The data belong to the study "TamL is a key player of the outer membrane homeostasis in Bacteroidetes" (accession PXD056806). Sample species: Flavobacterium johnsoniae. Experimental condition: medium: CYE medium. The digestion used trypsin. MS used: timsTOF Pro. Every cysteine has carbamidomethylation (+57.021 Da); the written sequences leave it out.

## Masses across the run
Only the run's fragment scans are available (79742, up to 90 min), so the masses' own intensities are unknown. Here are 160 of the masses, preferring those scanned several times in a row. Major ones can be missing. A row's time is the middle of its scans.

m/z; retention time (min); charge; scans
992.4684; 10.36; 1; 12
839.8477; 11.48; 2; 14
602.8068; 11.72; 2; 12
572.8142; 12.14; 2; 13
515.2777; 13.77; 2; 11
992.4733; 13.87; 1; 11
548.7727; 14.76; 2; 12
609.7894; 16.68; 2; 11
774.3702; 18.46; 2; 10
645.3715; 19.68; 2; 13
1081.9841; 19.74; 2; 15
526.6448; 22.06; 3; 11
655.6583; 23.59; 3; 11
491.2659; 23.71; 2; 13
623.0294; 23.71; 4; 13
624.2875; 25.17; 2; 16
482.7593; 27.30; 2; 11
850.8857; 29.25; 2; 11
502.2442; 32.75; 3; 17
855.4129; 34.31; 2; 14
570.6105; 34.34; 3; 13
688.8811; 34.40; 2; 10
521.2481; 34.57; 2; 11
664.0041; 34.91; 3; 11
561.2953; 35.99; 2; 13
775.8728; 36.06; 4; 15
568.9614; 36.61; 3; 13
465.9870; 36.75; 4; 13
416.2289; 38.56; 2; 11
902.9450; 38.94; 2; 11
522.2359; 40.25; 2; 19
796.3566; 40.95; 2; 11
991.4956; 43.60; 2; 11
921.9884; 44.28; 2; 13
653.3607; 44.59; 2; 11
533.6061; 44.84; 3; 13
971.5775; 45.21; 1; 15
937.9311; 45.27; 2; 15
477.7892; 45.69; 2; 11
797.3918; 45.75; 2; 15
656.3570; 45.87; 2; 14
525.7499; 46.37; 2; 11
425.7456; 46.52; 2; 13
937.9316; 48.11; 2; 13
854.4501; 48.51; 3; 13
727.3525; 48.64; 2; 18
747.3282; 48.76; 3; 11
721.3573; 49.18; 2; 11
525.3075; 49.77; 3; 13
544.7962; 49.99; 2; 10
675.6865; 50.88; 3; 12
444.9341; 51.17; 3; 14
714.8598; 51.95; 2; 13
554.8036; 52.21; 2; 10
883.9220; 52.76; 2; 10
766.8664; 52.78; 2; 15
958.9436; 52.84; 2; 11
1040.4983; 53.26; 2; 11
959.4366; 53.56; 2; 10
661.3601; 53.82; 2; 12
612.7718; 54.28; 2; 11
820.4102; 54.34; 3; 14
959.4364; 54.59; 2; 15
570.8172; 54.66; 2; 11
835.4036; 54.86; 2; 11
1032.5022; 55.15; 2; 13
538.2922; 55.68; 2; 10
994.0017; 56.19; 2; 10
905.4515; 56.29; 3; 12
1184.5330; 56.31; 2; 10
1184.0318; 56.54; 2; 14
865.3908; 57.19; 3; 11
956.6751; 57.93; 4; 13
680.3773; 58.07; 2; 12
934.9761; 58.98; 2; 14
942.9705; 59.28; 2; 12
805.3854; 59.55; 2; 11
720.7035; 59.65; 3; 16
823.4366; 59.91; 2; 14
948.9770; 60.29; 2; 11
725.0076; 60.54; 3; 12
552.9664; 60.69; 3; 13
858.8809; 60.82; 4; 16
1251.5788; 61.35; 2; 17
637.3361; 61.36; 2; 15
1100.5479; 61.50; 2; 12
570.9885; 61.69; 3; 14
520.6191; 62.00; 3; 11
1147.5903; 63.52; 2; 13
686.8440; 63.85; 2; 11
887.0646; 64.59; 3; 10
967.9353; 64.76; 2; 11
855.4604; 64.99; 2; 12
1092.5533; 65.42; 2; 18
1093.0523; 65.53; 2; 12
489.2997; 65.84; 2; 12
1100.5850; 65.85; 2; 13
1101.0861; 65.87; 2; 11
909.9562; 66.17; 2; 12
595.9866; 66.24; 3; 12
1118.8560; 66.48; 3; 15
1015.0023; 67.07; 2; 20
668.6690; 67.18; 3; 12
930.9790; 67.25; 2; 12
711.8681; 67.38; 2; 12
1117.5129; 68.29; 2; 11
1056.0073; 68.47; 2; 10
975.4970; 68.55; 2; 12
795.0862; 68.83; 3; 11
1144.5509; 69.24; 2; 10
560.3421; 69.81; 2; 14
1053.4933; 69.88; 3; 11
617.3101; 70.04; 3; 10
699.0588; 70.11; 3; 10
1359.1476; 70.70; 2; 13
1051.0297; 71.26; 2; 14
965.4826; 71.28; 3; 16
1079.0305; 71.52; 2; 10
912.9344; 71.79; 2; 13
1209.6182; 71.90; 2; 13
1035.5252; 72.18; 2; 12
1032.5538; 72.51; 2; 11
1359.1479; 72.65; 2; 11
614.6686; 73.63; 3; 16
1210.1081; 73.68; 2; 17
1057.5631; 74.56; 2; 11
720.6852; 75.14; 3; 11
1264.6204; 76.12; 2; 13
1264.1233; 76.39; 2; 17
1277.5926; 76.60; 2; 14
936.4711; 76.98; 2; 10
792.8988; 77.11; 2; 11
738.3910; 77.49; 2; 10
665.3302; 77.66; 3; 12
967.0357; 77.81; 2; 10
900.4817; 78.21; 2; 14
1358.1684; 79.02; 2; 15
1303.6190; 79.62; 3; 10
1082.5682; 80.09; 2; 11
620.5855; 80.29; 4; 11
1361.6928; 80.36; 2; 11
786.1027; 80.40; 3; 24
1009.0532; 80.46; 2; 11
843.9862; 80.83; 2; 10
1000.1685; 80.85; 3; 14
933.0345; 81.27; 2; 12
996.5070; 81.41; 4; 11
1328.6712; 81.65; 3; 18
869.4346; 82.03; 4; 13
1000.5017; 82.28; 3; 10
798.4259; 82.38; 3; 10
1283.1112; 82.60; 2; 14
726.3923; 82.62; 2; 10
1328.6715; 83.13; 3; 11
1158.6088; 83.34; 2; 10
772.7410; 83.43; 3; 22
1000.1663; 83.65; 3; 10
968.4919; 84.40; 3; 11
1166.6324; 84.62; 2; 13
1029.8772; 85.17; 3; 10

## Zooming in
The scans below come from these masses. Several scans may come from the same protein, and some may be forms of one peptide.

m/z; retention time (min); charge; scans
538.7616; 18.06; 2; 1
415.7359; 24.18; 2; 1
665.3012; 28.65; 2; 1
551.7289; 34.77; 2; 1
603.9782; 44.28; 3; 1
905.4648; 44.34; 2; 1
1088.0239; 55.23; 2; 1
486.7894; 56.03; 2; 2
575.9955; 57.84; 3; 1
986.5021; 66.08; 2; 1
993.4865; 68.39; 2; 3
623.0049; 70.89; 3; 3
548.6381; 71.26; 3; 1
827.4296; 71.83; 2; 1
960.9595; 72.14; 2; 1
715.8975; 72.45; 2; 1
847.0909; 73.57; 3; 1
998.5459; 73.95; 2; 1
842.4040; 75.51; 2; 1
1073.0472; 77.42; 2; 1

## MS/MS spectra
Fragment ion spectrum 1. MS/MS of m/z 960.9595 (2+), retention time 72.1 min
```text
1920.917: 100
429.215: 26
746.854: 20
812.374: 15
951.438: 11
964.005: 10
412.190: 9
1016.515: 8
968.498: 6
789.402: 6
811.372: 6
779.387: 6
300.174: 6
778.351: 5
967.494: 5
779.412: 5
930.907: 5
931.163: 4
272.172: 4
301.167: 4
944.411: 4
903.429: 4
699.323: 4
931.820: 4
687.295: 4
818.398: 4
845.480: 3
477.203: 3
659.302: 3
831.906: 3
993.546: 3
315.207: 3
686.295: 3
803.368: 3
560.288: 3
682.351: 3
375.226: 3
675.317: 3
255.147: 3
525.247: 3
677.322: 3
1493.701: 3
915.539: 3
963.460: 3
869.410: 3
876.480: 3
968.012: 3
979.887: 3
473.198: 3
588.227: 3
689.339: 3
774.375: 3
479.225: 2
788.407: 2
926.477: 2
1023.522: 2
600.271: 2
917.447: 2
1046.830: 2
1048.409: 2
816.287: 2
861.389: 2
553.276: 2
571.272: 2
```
Potential peptides: {"WLEPYTDVEIDNMPAK": "99%"}
Source protein: Ferrochelatase (hemH, A5FLE0)
Peak annotations:
  315.207 y3
  560.288 y5
  675.317 y6
  788.407 y7
  917.447 y8
  1016.515 y9
  746.854 y13^2
  811.372 y14^2
  300.174 b2
  429.215 b3
  689.339 b5
  272.172 a2
  1920.917 prec
  477.203 int. PYTD

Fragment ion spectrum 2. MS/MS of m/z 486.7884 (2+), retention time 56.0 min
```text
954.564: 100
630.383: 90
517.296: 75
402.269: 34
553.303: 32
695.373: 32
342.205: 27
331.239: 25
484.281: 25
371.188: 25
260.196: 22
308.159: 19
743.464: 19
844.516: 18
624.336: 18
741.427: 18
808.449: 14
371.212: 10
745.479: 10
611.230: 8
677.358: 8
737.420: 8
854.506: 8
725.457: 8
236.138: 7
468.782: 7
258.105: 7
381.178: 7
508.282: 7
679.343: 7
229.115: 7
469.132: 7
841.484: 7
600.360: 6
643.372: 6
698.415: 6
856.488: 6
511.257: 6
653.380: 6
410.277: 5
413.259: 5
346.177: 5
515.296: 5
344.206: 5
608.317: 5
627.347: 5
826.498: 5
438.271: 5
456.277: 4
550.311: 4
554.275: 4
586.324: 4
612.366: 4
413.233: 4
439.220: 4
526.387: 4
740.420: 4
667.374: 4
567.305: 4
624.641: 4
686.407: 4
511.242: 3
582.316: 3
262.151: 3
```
Potential peptides: {"QTILDAALK": "99%"}
Source protein: Ferredoxin (Fjoh_1048, A5FL38)
Peak annotations:
  260.196 y2
  331.239 y3
  402.269 y4
  517.296 y5
  630.383 y6
  743.464 y7
  844.516 y8
  456.277 b4
  612.366 y6-18
  725.457 y7-18
  826.498 y8-18
  438.271 b4-18
  553.303 b5-18
  554.275 b5-17
  624.336 b6-18
  695.373 b7-18
  808.449 b8-18
  258.105 int. DAA
  371.188 int. LDAA

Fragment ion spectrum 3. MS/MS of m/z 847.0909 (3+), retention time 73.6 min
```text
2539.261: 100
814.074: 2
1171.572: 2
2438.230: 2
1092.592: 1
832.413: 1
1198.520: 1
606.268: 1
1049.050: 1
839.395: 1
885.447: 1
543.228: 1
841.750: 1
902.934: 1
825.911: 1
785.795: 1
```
Potential peptides: {"TPEDTIFHQELHDLQLQYVGR": "60%"}
Source protein: Ferredoxin (Fjoh_1048, A5FL38), if the peptide is right
Peak annotations:
  1049.050 y17^2
  2438.230 y20
  1198.520 b10
  902.934 b15^2
  2539.261 prec

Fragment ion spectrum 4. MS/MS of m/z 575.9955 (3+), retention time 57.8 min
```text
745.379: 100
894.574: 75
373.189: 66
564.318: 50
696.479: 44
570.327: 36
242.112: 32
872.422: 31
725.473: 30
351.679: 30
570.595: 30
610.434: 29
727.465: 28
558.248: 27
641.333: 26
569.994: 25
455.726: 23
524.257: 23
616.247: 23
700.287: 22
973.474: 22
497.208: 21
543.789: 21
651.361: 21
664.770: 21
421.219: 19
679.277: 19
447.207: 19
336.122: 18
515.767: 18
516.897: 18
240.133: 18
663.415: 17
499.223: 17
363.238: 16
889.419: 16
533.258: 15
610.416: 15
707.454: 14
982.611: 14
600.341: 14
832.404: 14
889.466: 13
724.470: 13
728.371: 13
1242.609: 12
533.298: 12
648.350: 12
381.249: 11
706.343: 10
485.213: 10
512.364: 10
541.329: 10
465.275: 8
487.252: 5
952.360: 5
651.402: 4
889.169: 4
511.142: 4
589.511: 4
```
Potential peptides: {"KGVLLVNLGSPDSPTTK": "90%"}
Source protein: Ferrochelatase (hemH, A5FLE0)
Peak annotations:
  533.298 y5
  745.379 y7
  373.189 y7^2
  832.404 y8
  889.419 y9
  610.434 b6
  724.470 b7
  894.574 b9
  381.249 b4-17
  707.454 b7-17
  696.479 a7
  569.994 prec-18^3
  570.327 prec-17^3
  242.112 int. GSP

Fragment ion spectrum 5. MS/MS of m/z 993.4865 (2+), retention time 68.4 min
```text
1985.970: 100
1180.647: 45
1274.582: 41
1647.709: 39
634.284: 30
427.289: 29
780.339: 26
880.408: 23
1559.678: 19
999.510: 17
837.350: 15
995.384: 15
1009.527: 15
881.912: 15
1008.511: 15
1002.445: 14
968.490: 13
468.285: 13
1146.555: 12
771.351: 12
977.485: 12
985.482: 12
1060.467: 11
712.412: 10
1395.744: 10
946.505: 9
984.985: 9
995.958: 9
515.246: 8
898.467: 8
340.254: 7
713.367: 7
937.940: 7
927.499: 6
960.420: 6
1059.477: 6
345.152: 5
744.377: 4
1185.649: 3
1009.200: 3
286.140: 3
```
Potential peptides: {"LLLSPGMSQVYYGDESAR": "90%"}
Source protein: Candidate alpha glycosidase Glycoside hydrolase family 13 (Fjoh_1398, A5FK35)
Peak annotations:
  634.284 y6
  960.420 y8
  1059.477 y9
  1274.582 y11
  1559.678 y14
  780.339 y14^2
  880.408 y16^2
  340.254 b3
  427.289 b4
  712.412 b7
  927.499 b9
  771.351 y14-18^2
  1009.527 b10-17
  984.985 prec-17^2
  1985.970 prec
  985.482 prec-17^2 13C

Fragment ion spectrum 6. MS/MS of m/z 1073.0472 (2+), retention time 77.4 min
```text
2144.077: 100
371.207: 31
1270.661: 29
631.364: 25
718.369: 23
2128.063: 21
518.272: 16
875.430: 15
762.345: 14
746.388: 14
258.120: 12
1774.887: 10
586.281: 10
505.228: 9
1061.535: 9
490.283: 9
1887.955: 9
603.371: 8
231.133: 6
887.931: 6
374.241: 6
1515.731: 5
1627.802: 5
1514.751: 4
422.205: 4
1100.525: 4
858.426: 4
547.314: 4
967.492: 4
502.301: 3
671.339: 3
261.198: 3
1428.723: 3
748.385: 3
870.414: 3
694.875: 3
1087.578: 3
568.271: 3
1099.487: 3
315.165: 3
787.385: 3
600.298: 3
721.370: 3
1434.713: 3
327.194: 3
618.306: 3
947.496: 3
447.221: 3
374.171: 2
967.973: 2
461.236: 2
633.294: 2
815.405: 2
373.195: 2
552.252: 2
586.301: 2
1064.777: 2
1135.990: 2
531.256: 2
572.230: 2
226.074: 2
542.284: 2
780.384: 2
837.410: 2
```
Potential peptides: {"AWIFIDEPINEVSEQNIK": "99%"}
Source protein: Lipoprotein (SAMN05444388_101747, A0A1M5H8S4)
Peak annotations:
  374.241 y3
  502.301 y4
  718.369 y6
  1270.661 y11
  1627.802 y14
  1774.887 y15
  887.931 y15^2
  1887.955 y16
  258.120 b2
  371.207 b3
  518.272 b4
  631.364 b5
  746.388 b6
  875.430 b7
  1514.751 b13
  490.283 a4
  505.228 int. FIDE

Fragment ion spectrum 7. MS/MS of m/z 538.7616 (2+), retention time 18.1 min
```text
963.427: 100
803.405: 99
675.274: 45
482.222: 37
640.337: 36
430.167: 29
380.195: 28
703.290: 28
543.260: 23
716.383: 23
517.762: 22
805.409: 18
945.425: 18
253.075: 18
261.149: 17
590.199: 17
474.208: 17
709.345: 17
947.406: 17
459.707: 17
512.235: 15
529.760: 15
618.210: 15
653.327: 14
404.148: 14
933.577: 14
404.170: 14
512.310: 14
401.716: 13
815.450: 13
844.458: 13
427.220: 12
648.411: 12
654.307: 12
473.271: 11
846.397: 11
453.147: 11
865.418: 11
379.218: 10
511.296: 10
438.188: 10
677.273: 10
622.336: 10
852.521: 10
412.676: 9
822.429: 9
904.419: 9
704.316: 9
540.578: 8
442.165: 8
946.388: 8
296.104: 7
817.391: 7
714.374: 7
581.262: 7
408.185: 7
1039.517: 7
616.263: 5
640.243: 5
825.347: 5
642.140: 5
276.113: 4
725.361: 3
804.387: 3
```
Potential peptides: {"ICYEHIGGK": "99%"}
Source protein: ArsR family transcriptional regulator (Fjoh_4694, A5FAS5)
Peak annotations:
  511.296 y5
  640.337 y6
  803.405 y7
  963.427 y8
  482.222 y8^2
  703.290 b5
  622.336 y6-18
  945.425 y8-18
  529.760 prec-18^2
  590.199 int. CYEH

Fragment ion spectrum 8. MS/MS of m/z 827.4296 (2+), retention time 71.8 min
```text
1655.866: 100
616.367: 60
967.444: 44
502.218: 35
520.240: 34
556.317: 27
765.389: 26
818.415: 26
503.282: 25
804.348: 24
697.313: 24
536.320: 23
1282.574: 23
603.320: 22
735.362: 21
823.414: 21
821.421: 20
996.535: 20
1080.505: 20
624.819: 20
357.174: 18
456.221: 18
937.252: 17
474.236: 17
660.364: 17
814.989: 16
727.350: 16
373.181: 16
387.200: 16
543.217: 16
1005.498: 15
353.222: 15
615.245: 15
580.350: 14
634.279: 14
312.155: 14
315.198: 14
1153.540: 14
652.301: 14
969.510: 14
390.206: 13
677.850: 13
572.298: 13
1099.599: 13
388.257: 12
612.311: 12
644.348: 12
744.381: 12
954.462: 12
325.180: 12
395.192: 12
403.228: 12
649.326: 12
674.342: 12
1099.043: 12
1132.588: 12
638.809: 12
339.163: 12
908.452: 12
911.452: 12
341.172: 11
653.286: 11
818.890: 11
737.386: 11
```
Potential peptides: {"EINYIQNYIDLQK": "90%"}
Source protein: Histidine kinase (SAMN05444388_101232, A0A1M6RFX4)
Peak annotations:
  388.257 y3
  503.282 y4
  616.367 y5
  357.174 b3
  520.240 b4
  339.163 b3-18
  818.415 prec-18^2

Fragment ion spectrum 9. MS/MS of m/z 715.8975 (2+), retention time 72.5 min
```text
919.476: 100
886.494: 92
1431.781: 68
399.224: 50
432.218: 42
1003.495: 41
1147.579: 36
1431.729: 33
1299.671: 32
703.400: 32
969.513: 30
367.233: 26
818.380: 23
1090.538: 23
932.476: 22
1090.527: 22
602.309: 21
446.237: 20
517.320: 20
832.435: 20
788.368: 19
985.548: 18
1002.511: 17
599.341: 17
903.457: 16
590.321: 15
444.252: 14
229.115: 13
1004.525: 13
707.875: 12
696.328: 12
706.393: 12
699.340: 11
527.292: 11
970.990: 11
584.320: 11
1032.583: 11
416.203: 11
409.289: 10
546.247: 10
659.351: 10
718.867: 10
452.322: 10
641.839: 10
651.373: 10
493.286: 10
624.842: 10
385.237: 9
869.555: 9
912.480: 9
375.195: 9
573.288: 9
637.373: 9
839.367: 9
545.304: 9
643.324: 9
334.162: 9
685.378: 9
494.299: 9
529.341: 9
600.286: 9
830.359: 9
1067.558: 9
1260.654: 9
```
Potential peptides: {"LGIDISEIKSENL": "90%"}
Source protein: ArsR family transcriptional regulator (Fjoh_4694, A5FAS5)
Peak annotations:
  590.321 y5
  703.400 y6
  832.435 y7
  919.476 y8
  1147.579 y10
  1260.654 y11
  659.351 y12^2
  399.224 b4
  599.341 b6
  1299.671 b12
  229.115 y2-17
  573.288 y5-17
  685.378 y6-18
  494.299 b5-18
  584.320 b11-18^2
  641.839 b12-17^2

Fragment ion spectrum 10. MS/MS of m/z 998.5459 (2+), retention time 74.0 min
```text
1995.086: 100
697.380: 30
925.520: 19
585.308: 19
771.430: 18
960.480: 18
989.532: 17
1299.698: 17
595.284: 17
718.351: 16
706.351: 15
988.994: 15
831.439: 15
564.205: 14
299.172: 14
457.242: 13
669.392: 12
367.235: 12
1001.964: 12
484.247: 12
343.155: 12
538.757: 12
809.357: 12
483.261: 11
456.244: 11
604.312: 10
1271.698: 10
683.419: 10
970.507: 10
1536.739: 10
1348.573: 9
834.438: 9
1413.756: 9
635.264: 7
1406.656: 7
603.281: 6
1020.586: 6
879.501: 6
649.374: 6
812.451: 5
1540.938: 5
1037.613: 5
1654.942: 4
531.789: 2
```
Potential peptides: {"VNELQILNLQLNSNQQK": "90%"}
Source protein: Response regulator receiver protein (Fjoh_3889, A5FD19)
Peak annotations:
  604.312 y5
  718.351 y6
  831.439 y7
  1299.698 y11
  343.155 b3
  456.244 b4
  697.380 b6
  1037.613 b9
  585.308 y10-17^2
  1020.586 b9-17
  669.392 a6
  989.532 prec-18^2

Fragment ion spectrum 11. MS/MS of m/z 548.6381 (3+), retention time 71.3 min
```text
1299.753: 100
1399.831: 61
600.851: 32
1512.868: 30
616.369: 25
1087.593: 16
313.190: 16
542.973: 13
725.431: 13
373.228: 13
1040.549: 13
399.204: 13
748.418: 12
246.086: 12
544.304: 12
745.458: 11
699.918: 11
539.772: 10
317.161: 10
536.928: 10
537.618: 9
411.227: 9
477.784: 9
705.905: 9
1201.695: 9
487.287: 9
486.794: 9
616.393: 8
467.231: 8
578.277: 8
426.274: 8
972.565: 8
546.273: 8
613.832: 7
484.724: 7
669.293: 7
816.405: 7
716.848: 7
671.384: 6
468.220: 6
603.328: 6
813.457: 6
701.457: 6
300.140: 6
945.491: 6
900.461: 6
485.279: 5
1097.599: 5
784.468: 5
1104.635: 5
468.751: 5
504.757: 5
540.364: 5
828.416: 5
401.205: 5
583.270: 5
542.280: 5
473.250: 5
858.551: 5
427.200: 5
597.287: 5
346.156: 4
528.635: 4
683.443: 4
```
Potential peptides: {"MNVVLDDIKENIIK": "99%"}
Source protein: Hypothetical lipoprotein (Fjoh_3831, A5FD71)
Peak annotations:
  616.369 y5
  972.565 y8
  486.794 y8^2
  1087.593 y9
  544.304 y9^2
  600.851 y10^2
  1299.753 y11
  699.918 y12^2
  1512.868 y13
  900.461 b8
  477.784 y8-18^2
  748.418 y13-17^2
  427.200 b4-17
  317.161 a3
  542.973 prec-17^3
  313.190 int. NVV
  426.274 int. NVVL

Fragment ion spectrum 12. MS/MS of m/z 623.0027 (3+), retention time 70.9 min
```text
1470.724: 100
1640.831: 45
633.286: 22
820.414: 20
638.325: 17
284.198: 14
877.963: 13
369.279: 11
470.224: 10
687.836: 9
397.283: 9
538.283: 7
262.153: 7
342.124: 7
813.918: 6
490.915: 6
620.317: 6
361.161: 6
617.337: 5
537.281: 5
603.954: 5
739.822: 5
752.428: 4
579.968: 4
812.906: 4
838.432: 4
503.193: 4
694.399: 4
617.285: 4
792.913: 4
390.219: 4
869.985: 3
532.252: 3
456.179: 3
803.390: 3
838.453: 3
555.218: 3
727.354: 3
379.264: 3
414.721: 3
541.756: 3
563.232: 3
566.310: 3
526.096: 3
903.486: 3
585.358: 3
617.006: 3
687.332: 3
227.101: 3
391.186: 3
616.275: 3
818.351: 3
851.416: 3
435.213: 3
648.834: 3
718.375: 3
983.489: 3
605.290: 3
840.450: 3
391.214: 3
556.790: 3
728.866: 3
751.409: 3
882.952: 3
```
Potential peptides: {"LLGLPEDKYSLTFQSR": "99%"}
Source protein: Ferrochelatase (hemH, A5FLE0)
Peak annotations:
  262.153 y2
  537.281 y4
  638.325 y5
  751.409 y6
  838.432 y7
  687.332 y11^2
  1470.724 y12
  1640.831 y14
  284.198 b3
  397.283 b4
  620.317 y5-18
  983.489 y8-18
  556.790 y9-17^2
  727.354 y12-17^2
  379.264 b4-18
  617.006 prec-18^3
  617.337 prec-17^3
  227.101 int. PE
  470.224 int. PEDK
  633.286 int. PEDKY

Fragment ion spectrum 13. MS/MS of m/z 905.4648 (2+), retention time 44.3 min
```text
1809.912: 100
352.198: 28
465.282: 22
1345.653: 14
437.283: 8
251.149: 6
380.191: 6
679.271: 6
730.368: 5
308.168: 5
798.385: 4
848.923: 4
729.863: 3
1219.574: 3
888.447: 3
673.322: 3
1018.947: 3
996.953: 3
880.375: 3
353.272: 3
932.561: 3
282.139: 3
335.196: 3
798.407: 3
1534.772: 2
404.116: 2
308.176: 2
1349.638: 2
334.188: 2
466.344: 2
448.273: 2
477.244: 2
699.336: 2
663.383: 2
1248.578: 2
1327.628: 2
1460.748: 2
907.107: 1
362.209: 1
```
Potential peptides: {"LTHIPTGLVAQCQDEK": "99%"}
Source protein: Peptide chain release factor 1 (prfA, A5FHI8)
Peak annotations:
  679.271 y5
  1248.578 y11
  1345.653 y12
  673.322 y12^2
  729.863 y13^2
  798.407 y14^2
  848.923 y15^2
  352.198 b3
  465.282 b4
  663.383 b6
  932.561 b9
  1534.772 b14
  1327.628 y12-18
  334.188 b3-18
  1809.912 prec
  730.368 y13^2 13C

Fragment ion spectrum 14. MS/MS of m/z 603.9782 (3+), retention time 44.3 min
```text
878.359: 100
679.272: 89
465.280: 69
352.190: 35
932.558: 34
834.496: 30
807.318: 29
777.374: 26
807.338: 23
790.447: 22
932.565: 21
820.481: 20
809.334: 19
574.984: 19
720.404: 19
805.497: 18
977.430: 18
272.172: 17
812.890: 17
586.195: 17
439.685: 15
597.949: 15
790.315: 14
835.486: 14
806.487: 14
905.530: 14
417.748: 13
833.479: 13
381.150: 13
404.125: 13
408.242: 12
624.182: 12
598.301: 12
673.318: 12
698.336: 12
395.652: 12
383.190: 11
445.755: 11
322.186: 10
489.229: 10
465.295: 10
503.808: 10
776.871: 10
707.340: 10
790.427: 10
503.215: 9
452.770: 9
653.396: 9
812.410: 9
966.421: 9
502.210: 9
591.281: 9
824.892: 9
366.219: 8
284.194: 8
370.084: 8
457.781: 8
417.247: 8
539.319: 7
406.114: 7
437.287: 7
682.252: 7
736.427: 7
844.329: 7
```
Same neutral mass as scan 13, at another charge and at about the same time. Recurring here: scan 13's b4, b9, y5 and y12^2.
Potential peptides: {"LTHIPTGLVAQCQDEK": "90%"}
Source protein: Peptide chain release factor 1 (prfA, A5FHI8)
Peak annotations:
  679.272 y5
  807.338 y6
  878.359 y7
  439.685 y7^2
  977.430 y8
  489.229 y8^2
  673.318 y12^2
  465.280 b4
  720.404 b7
  833.479 b8
  417.247 b8^2
  932.558 b9
  502.210 y4-17
  790.315 y6-17
  395.652 y6-17^2
  408.242 b8-18^2
  457.781 b9-18^2
  437.287 a4
  598.301 prec-17^3
  284.194 int. LVA
  404.125 int. CQD
  539.319 int. PTGLVA

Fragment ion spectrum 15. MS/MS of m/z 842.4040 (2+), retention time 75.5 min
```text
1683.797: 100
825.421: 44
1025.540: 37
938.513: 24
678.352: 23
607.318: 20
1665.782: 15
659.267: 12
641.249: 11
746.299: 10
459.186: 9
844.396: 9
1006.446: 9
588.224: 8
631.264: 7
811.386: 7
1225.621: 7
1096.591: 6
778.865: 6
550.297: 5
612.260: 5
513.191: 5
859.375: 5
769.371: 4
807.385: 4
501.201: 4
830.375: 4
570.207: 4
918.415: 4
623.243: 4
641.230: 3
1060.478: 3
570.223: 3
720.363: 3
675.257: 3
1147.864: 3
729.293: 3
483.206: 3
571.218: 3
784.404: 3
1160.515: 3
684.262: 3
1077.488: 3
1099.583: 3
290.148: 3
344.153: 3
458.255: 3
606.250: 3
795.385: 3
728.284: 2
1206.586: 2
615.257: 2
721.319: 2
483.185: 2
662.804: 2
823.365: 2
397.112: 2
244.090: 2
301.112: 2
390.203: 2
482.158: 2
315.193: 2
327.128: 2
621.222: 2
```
Potential peptides: {"AGTGGDEASIFAGDLFR": "99%"}
Source protein: Peptide chain release factor 1 (prfA, A5FHI8)
Peak annotations:
  550.297 y4
  607.318 y5
  678.352 y6
  825.421 y7
  938.513 y8
  1025.540 y9
  1096.591 y10
  1225.621 y11
  344.153 b5
  459.186 b6
  588.224 b7
  659.267 b8
  746.299 b9
  859.375 b10
  1006.446 b11
  1077.488 b12
  769.371 y15-18^2
  570.223 b7-18
  641.249 b8-18
  728.284 b9-18
  631.264 a8
  1683.797 prec
  244.090 int. AGD

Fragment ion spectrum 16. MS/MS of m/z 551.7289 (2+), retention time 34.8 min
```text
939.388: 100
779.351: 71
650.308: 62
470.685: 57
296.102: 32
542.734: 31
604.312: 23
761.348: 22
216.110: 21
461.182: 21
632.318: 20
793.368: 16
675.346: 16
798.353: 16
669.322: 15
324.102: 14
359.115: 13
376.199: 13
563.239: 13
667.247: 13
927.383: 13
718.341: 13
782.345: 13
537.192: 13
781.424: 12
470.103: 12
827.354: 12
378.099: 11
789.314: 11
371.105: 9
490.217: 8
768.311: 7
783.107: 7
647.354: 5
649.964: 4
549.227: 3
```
Potential peptides: {"YCETMGWR": "90%"}
Source protein: Peptide chain release factor 1 (prfA, A5FHI8)
Peak annotations:
  650.308 y5
  779.351 y6
  939.388 y7
  324.102 b2
  761.348 y6-18
  461.182 y7-18^2
  296.102 a2

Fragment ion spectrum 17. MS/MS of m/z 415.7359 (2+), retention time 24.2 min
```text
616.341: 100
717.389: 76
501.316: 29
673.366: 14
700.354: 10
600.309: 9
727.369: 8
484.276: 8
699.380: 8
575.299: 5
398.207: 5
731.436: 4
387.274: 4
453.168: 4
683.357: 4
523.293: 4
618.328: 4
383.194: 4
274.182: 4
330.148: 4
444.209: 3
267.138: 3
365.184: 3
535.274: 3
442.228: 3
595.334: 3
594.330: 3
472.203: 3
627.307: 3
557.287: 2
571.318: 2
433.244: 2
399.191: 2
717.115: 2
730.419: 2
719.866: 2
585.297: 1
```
Potential peptides: {"LTDNLVR": "90%"}
Source protein: Outer membrane insertion C-terminal signal (SAMN05444388_101865, A0A1M5HI02)
Peak annotations:
  274.182 y2
  387.274 y3
  501.316 y4
  616.341 y5
  717.389 y6
  444.209 b4
  557.287 b5
  699.380 y6-18
  700.354 y6-17
  442.228 int. DNLV

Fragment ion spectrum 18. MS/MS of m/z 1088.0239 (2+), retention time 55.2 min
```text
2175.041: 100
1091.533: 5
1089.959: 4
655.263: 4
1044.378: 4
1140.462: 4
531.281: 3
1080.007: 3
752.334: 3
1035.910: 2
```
Potential peptides: {"NYYDPVSETNKVAYQDLR": "60%"}
Source protein: Outer membrane insertion C-terminal signal (SAMN05444388_101865, A0A1M5HI02), if the peptide is right
Peak annotations:
  531.281 y4
  752.334 b6
  2175.041 prec

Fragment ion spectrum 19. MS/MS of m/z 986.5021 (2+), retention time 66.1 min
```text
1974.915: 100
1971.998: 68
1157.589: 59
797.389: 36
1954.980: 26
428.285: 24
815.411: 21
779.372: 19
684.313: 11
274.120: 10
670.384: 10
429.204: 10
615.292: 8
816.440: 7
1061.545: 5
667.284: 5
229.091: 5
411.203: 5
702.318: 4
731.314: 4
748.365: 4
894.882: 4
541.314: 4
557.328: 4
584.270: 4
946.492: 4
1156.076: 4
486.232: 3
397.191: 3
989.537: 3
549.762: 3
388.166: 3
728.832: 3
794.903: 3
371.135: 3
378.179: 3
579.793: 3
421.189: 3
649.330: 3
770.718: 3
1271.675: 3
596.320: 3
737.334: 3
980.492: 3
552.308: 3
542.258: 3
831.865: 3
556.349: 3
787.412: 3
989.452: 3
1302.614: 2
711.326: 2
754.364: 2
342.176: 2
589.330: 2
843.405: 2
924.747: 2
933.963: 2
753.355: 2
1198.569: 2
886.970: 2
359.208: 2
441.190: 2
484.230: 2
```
Potential peptides: {"AMALNNSIPNEFNQPAIK": "90%"}
Source protein: Lipoprotein (SAMN05444388_101747, A0A1M5H8S4)
Peak annotations:
  428.285 y4
  556.349 y5
  670.384 y6
  946.492 y8
  1157.589 y10
  274.120 b3
  615.292 b6
  702.318 b7
  815.411 b8
  1302.614 b12
  484.230 b5-17
  684.313 b7-18
  797.389 b8-18
  787.412 a8
  1971.998 prec
  342.176 int. LNN

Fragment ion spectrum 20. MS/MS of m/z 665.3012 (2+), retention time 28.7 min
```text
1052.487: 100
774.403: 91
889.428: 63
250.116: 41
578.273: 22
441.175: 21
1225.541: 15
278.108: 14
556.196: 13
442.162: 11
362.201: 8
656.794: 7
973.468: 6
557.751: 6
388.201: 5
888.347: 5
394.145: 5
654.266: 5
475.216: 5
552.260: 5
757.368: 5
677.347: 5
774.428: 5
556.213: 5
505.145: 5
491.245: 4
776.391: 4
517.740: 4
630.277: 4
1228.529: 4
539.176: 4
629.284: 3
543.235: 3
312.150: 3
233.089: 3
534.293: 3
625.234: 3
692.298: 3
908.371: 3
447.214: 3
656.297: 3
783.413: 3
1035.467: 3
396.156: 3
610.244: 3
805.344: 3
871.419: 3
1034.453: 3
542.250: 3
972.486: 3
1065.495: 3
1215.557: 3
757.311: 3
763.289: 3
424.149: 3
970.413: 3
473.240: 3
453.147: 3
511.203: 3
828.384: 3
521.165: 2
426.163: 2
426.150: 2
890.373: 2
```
Potential peptides: {"NYYDPVSETNK": "99%"}
Source protein: Outer membrane insertion C-terminal signal (SAMN05444388_101865, A0A1M5HI02)
Peak annotations:
  362.201 y3
  491.245 y4
  578.273 y5
  677.347 y6
  774.403 y7
  889.428 y8
  1052.487 y9
  1215.557 y10
  278.108 b2
  441.175 b3
  556.196 b4
  473.240 y4-18
  757.368 y7-17
  871.419 y8-18
  1035.467 y9-17
  517.740 y9-18^2
  424.149 b3-17
  539.176 b4-17
  250.116 a2
  656.297 prec-18^2
  656.794 prec-17^2
  442.162 int. YYD
  475.216 int. YDPV

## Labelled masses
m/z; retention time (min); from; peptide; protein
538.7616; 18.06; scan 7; ICYEHIGGK; ArsR family transcriptional regulator (A5FAS5)
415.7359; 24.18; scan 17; LTDNLVR; Outer membrane insertion C-terminal signal (A0A1M5HI02)
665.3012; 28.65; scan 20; NYYDPVSETNK; Outer membrane insertion C-terminal signal (A0A1M5HI02)
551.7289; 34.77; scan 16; YCETMGWR; prfA
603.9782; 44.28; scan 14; LTHIPTGLVAQCQDEK; prfA
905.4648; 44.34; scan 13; LTHIPTGLVAQCQDEK; prfA
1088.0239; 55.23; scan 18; NYYDPVSETNKVAYQDLR (uncertain); Outer membrane insertion C-terminal signal (A0A1M5HI02), if the peptide is right
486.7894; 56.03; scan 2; QTILDAALK; Ferredoxin (A5FL38)
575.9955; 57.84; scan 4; KGVLLVNLGSPDSPTTK; hemH
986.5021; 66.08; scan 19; AMALNNSIPNEFNQPAIK; Lipoprotein (A0A1M5H8S4)
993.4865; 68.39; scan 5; LLLSPGMSQVYYGDESAR; Candidate alpha glycosidase Glycoside hydrolase family 13 (A5FK35)
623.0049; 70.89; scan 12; LLGLPEDKYSLTFQSR; hemH
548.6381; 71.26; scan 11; MNVVLDDIKENIIK; Hypothetical lipoprotein (A5FD71)
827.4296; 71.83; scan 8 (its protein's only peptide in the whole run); EINYIQNYIDLQK; Histidine kinase (A0A1M6RFX4) (rests on one peptide)
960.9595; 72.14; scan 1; WLEPYTDVEIDNMPAK; hemH
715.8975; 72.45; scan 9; LGIDISEIKSENL; ArsR family transcriptional regulator (A5FAS5)
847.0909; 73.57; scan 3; TPEDTIFHQELHDLQLQYVGR (uncertain); Ferredoxin (A5FL38), if the peptide is right
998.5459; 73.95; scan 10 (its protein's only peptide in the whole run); VNELQILNLQLNSNQQK; Response regulator receiver protein (A5FD19) (rests on one peptide)
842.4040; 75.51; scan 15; AGTGGDEASIFAGDLFR; prfA
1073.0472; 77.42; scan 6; AWIFIDEPINEVSEQNIK; Lipoprotein (A0A1M5H8S4)

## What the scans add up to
- Scans 1, 4 and 12: 3 peptides of Ferrochelatase (hemH, A5FLE0). These scans cover residues 2-18, 237-252 and 258-273 of its 337 residues.
- Scans 6 and 19: 2 peptides of Lipoprotein (SAMN05444388_101747, A0A1M5H8S4). These scans cover residues 46-63 and 97-114 of its 202 residues.
- Scans 7 and 9: 2 peptides of ArsR family transcriptional regulator (Fjoh_4694, A5FAS5). These scans cover residues 13-21 and 59-71 of its 71 residues.
- Scans 13, 14, 15 and 16: 3 peptides of Peptide chain release factor 1 (prfA, A5FHI8). These scans cover residues 116-132, 137-144 and 244-259 of its 358 residues.
- Scans 17 and 20: 2 peptides of Outer membrane insertion C-terminal signal (SAMN05444388_101865, A0A1M5HI02). These scans cover residues 82-92 and 129-135 of its 205 residues. Scan 18 may belong here too.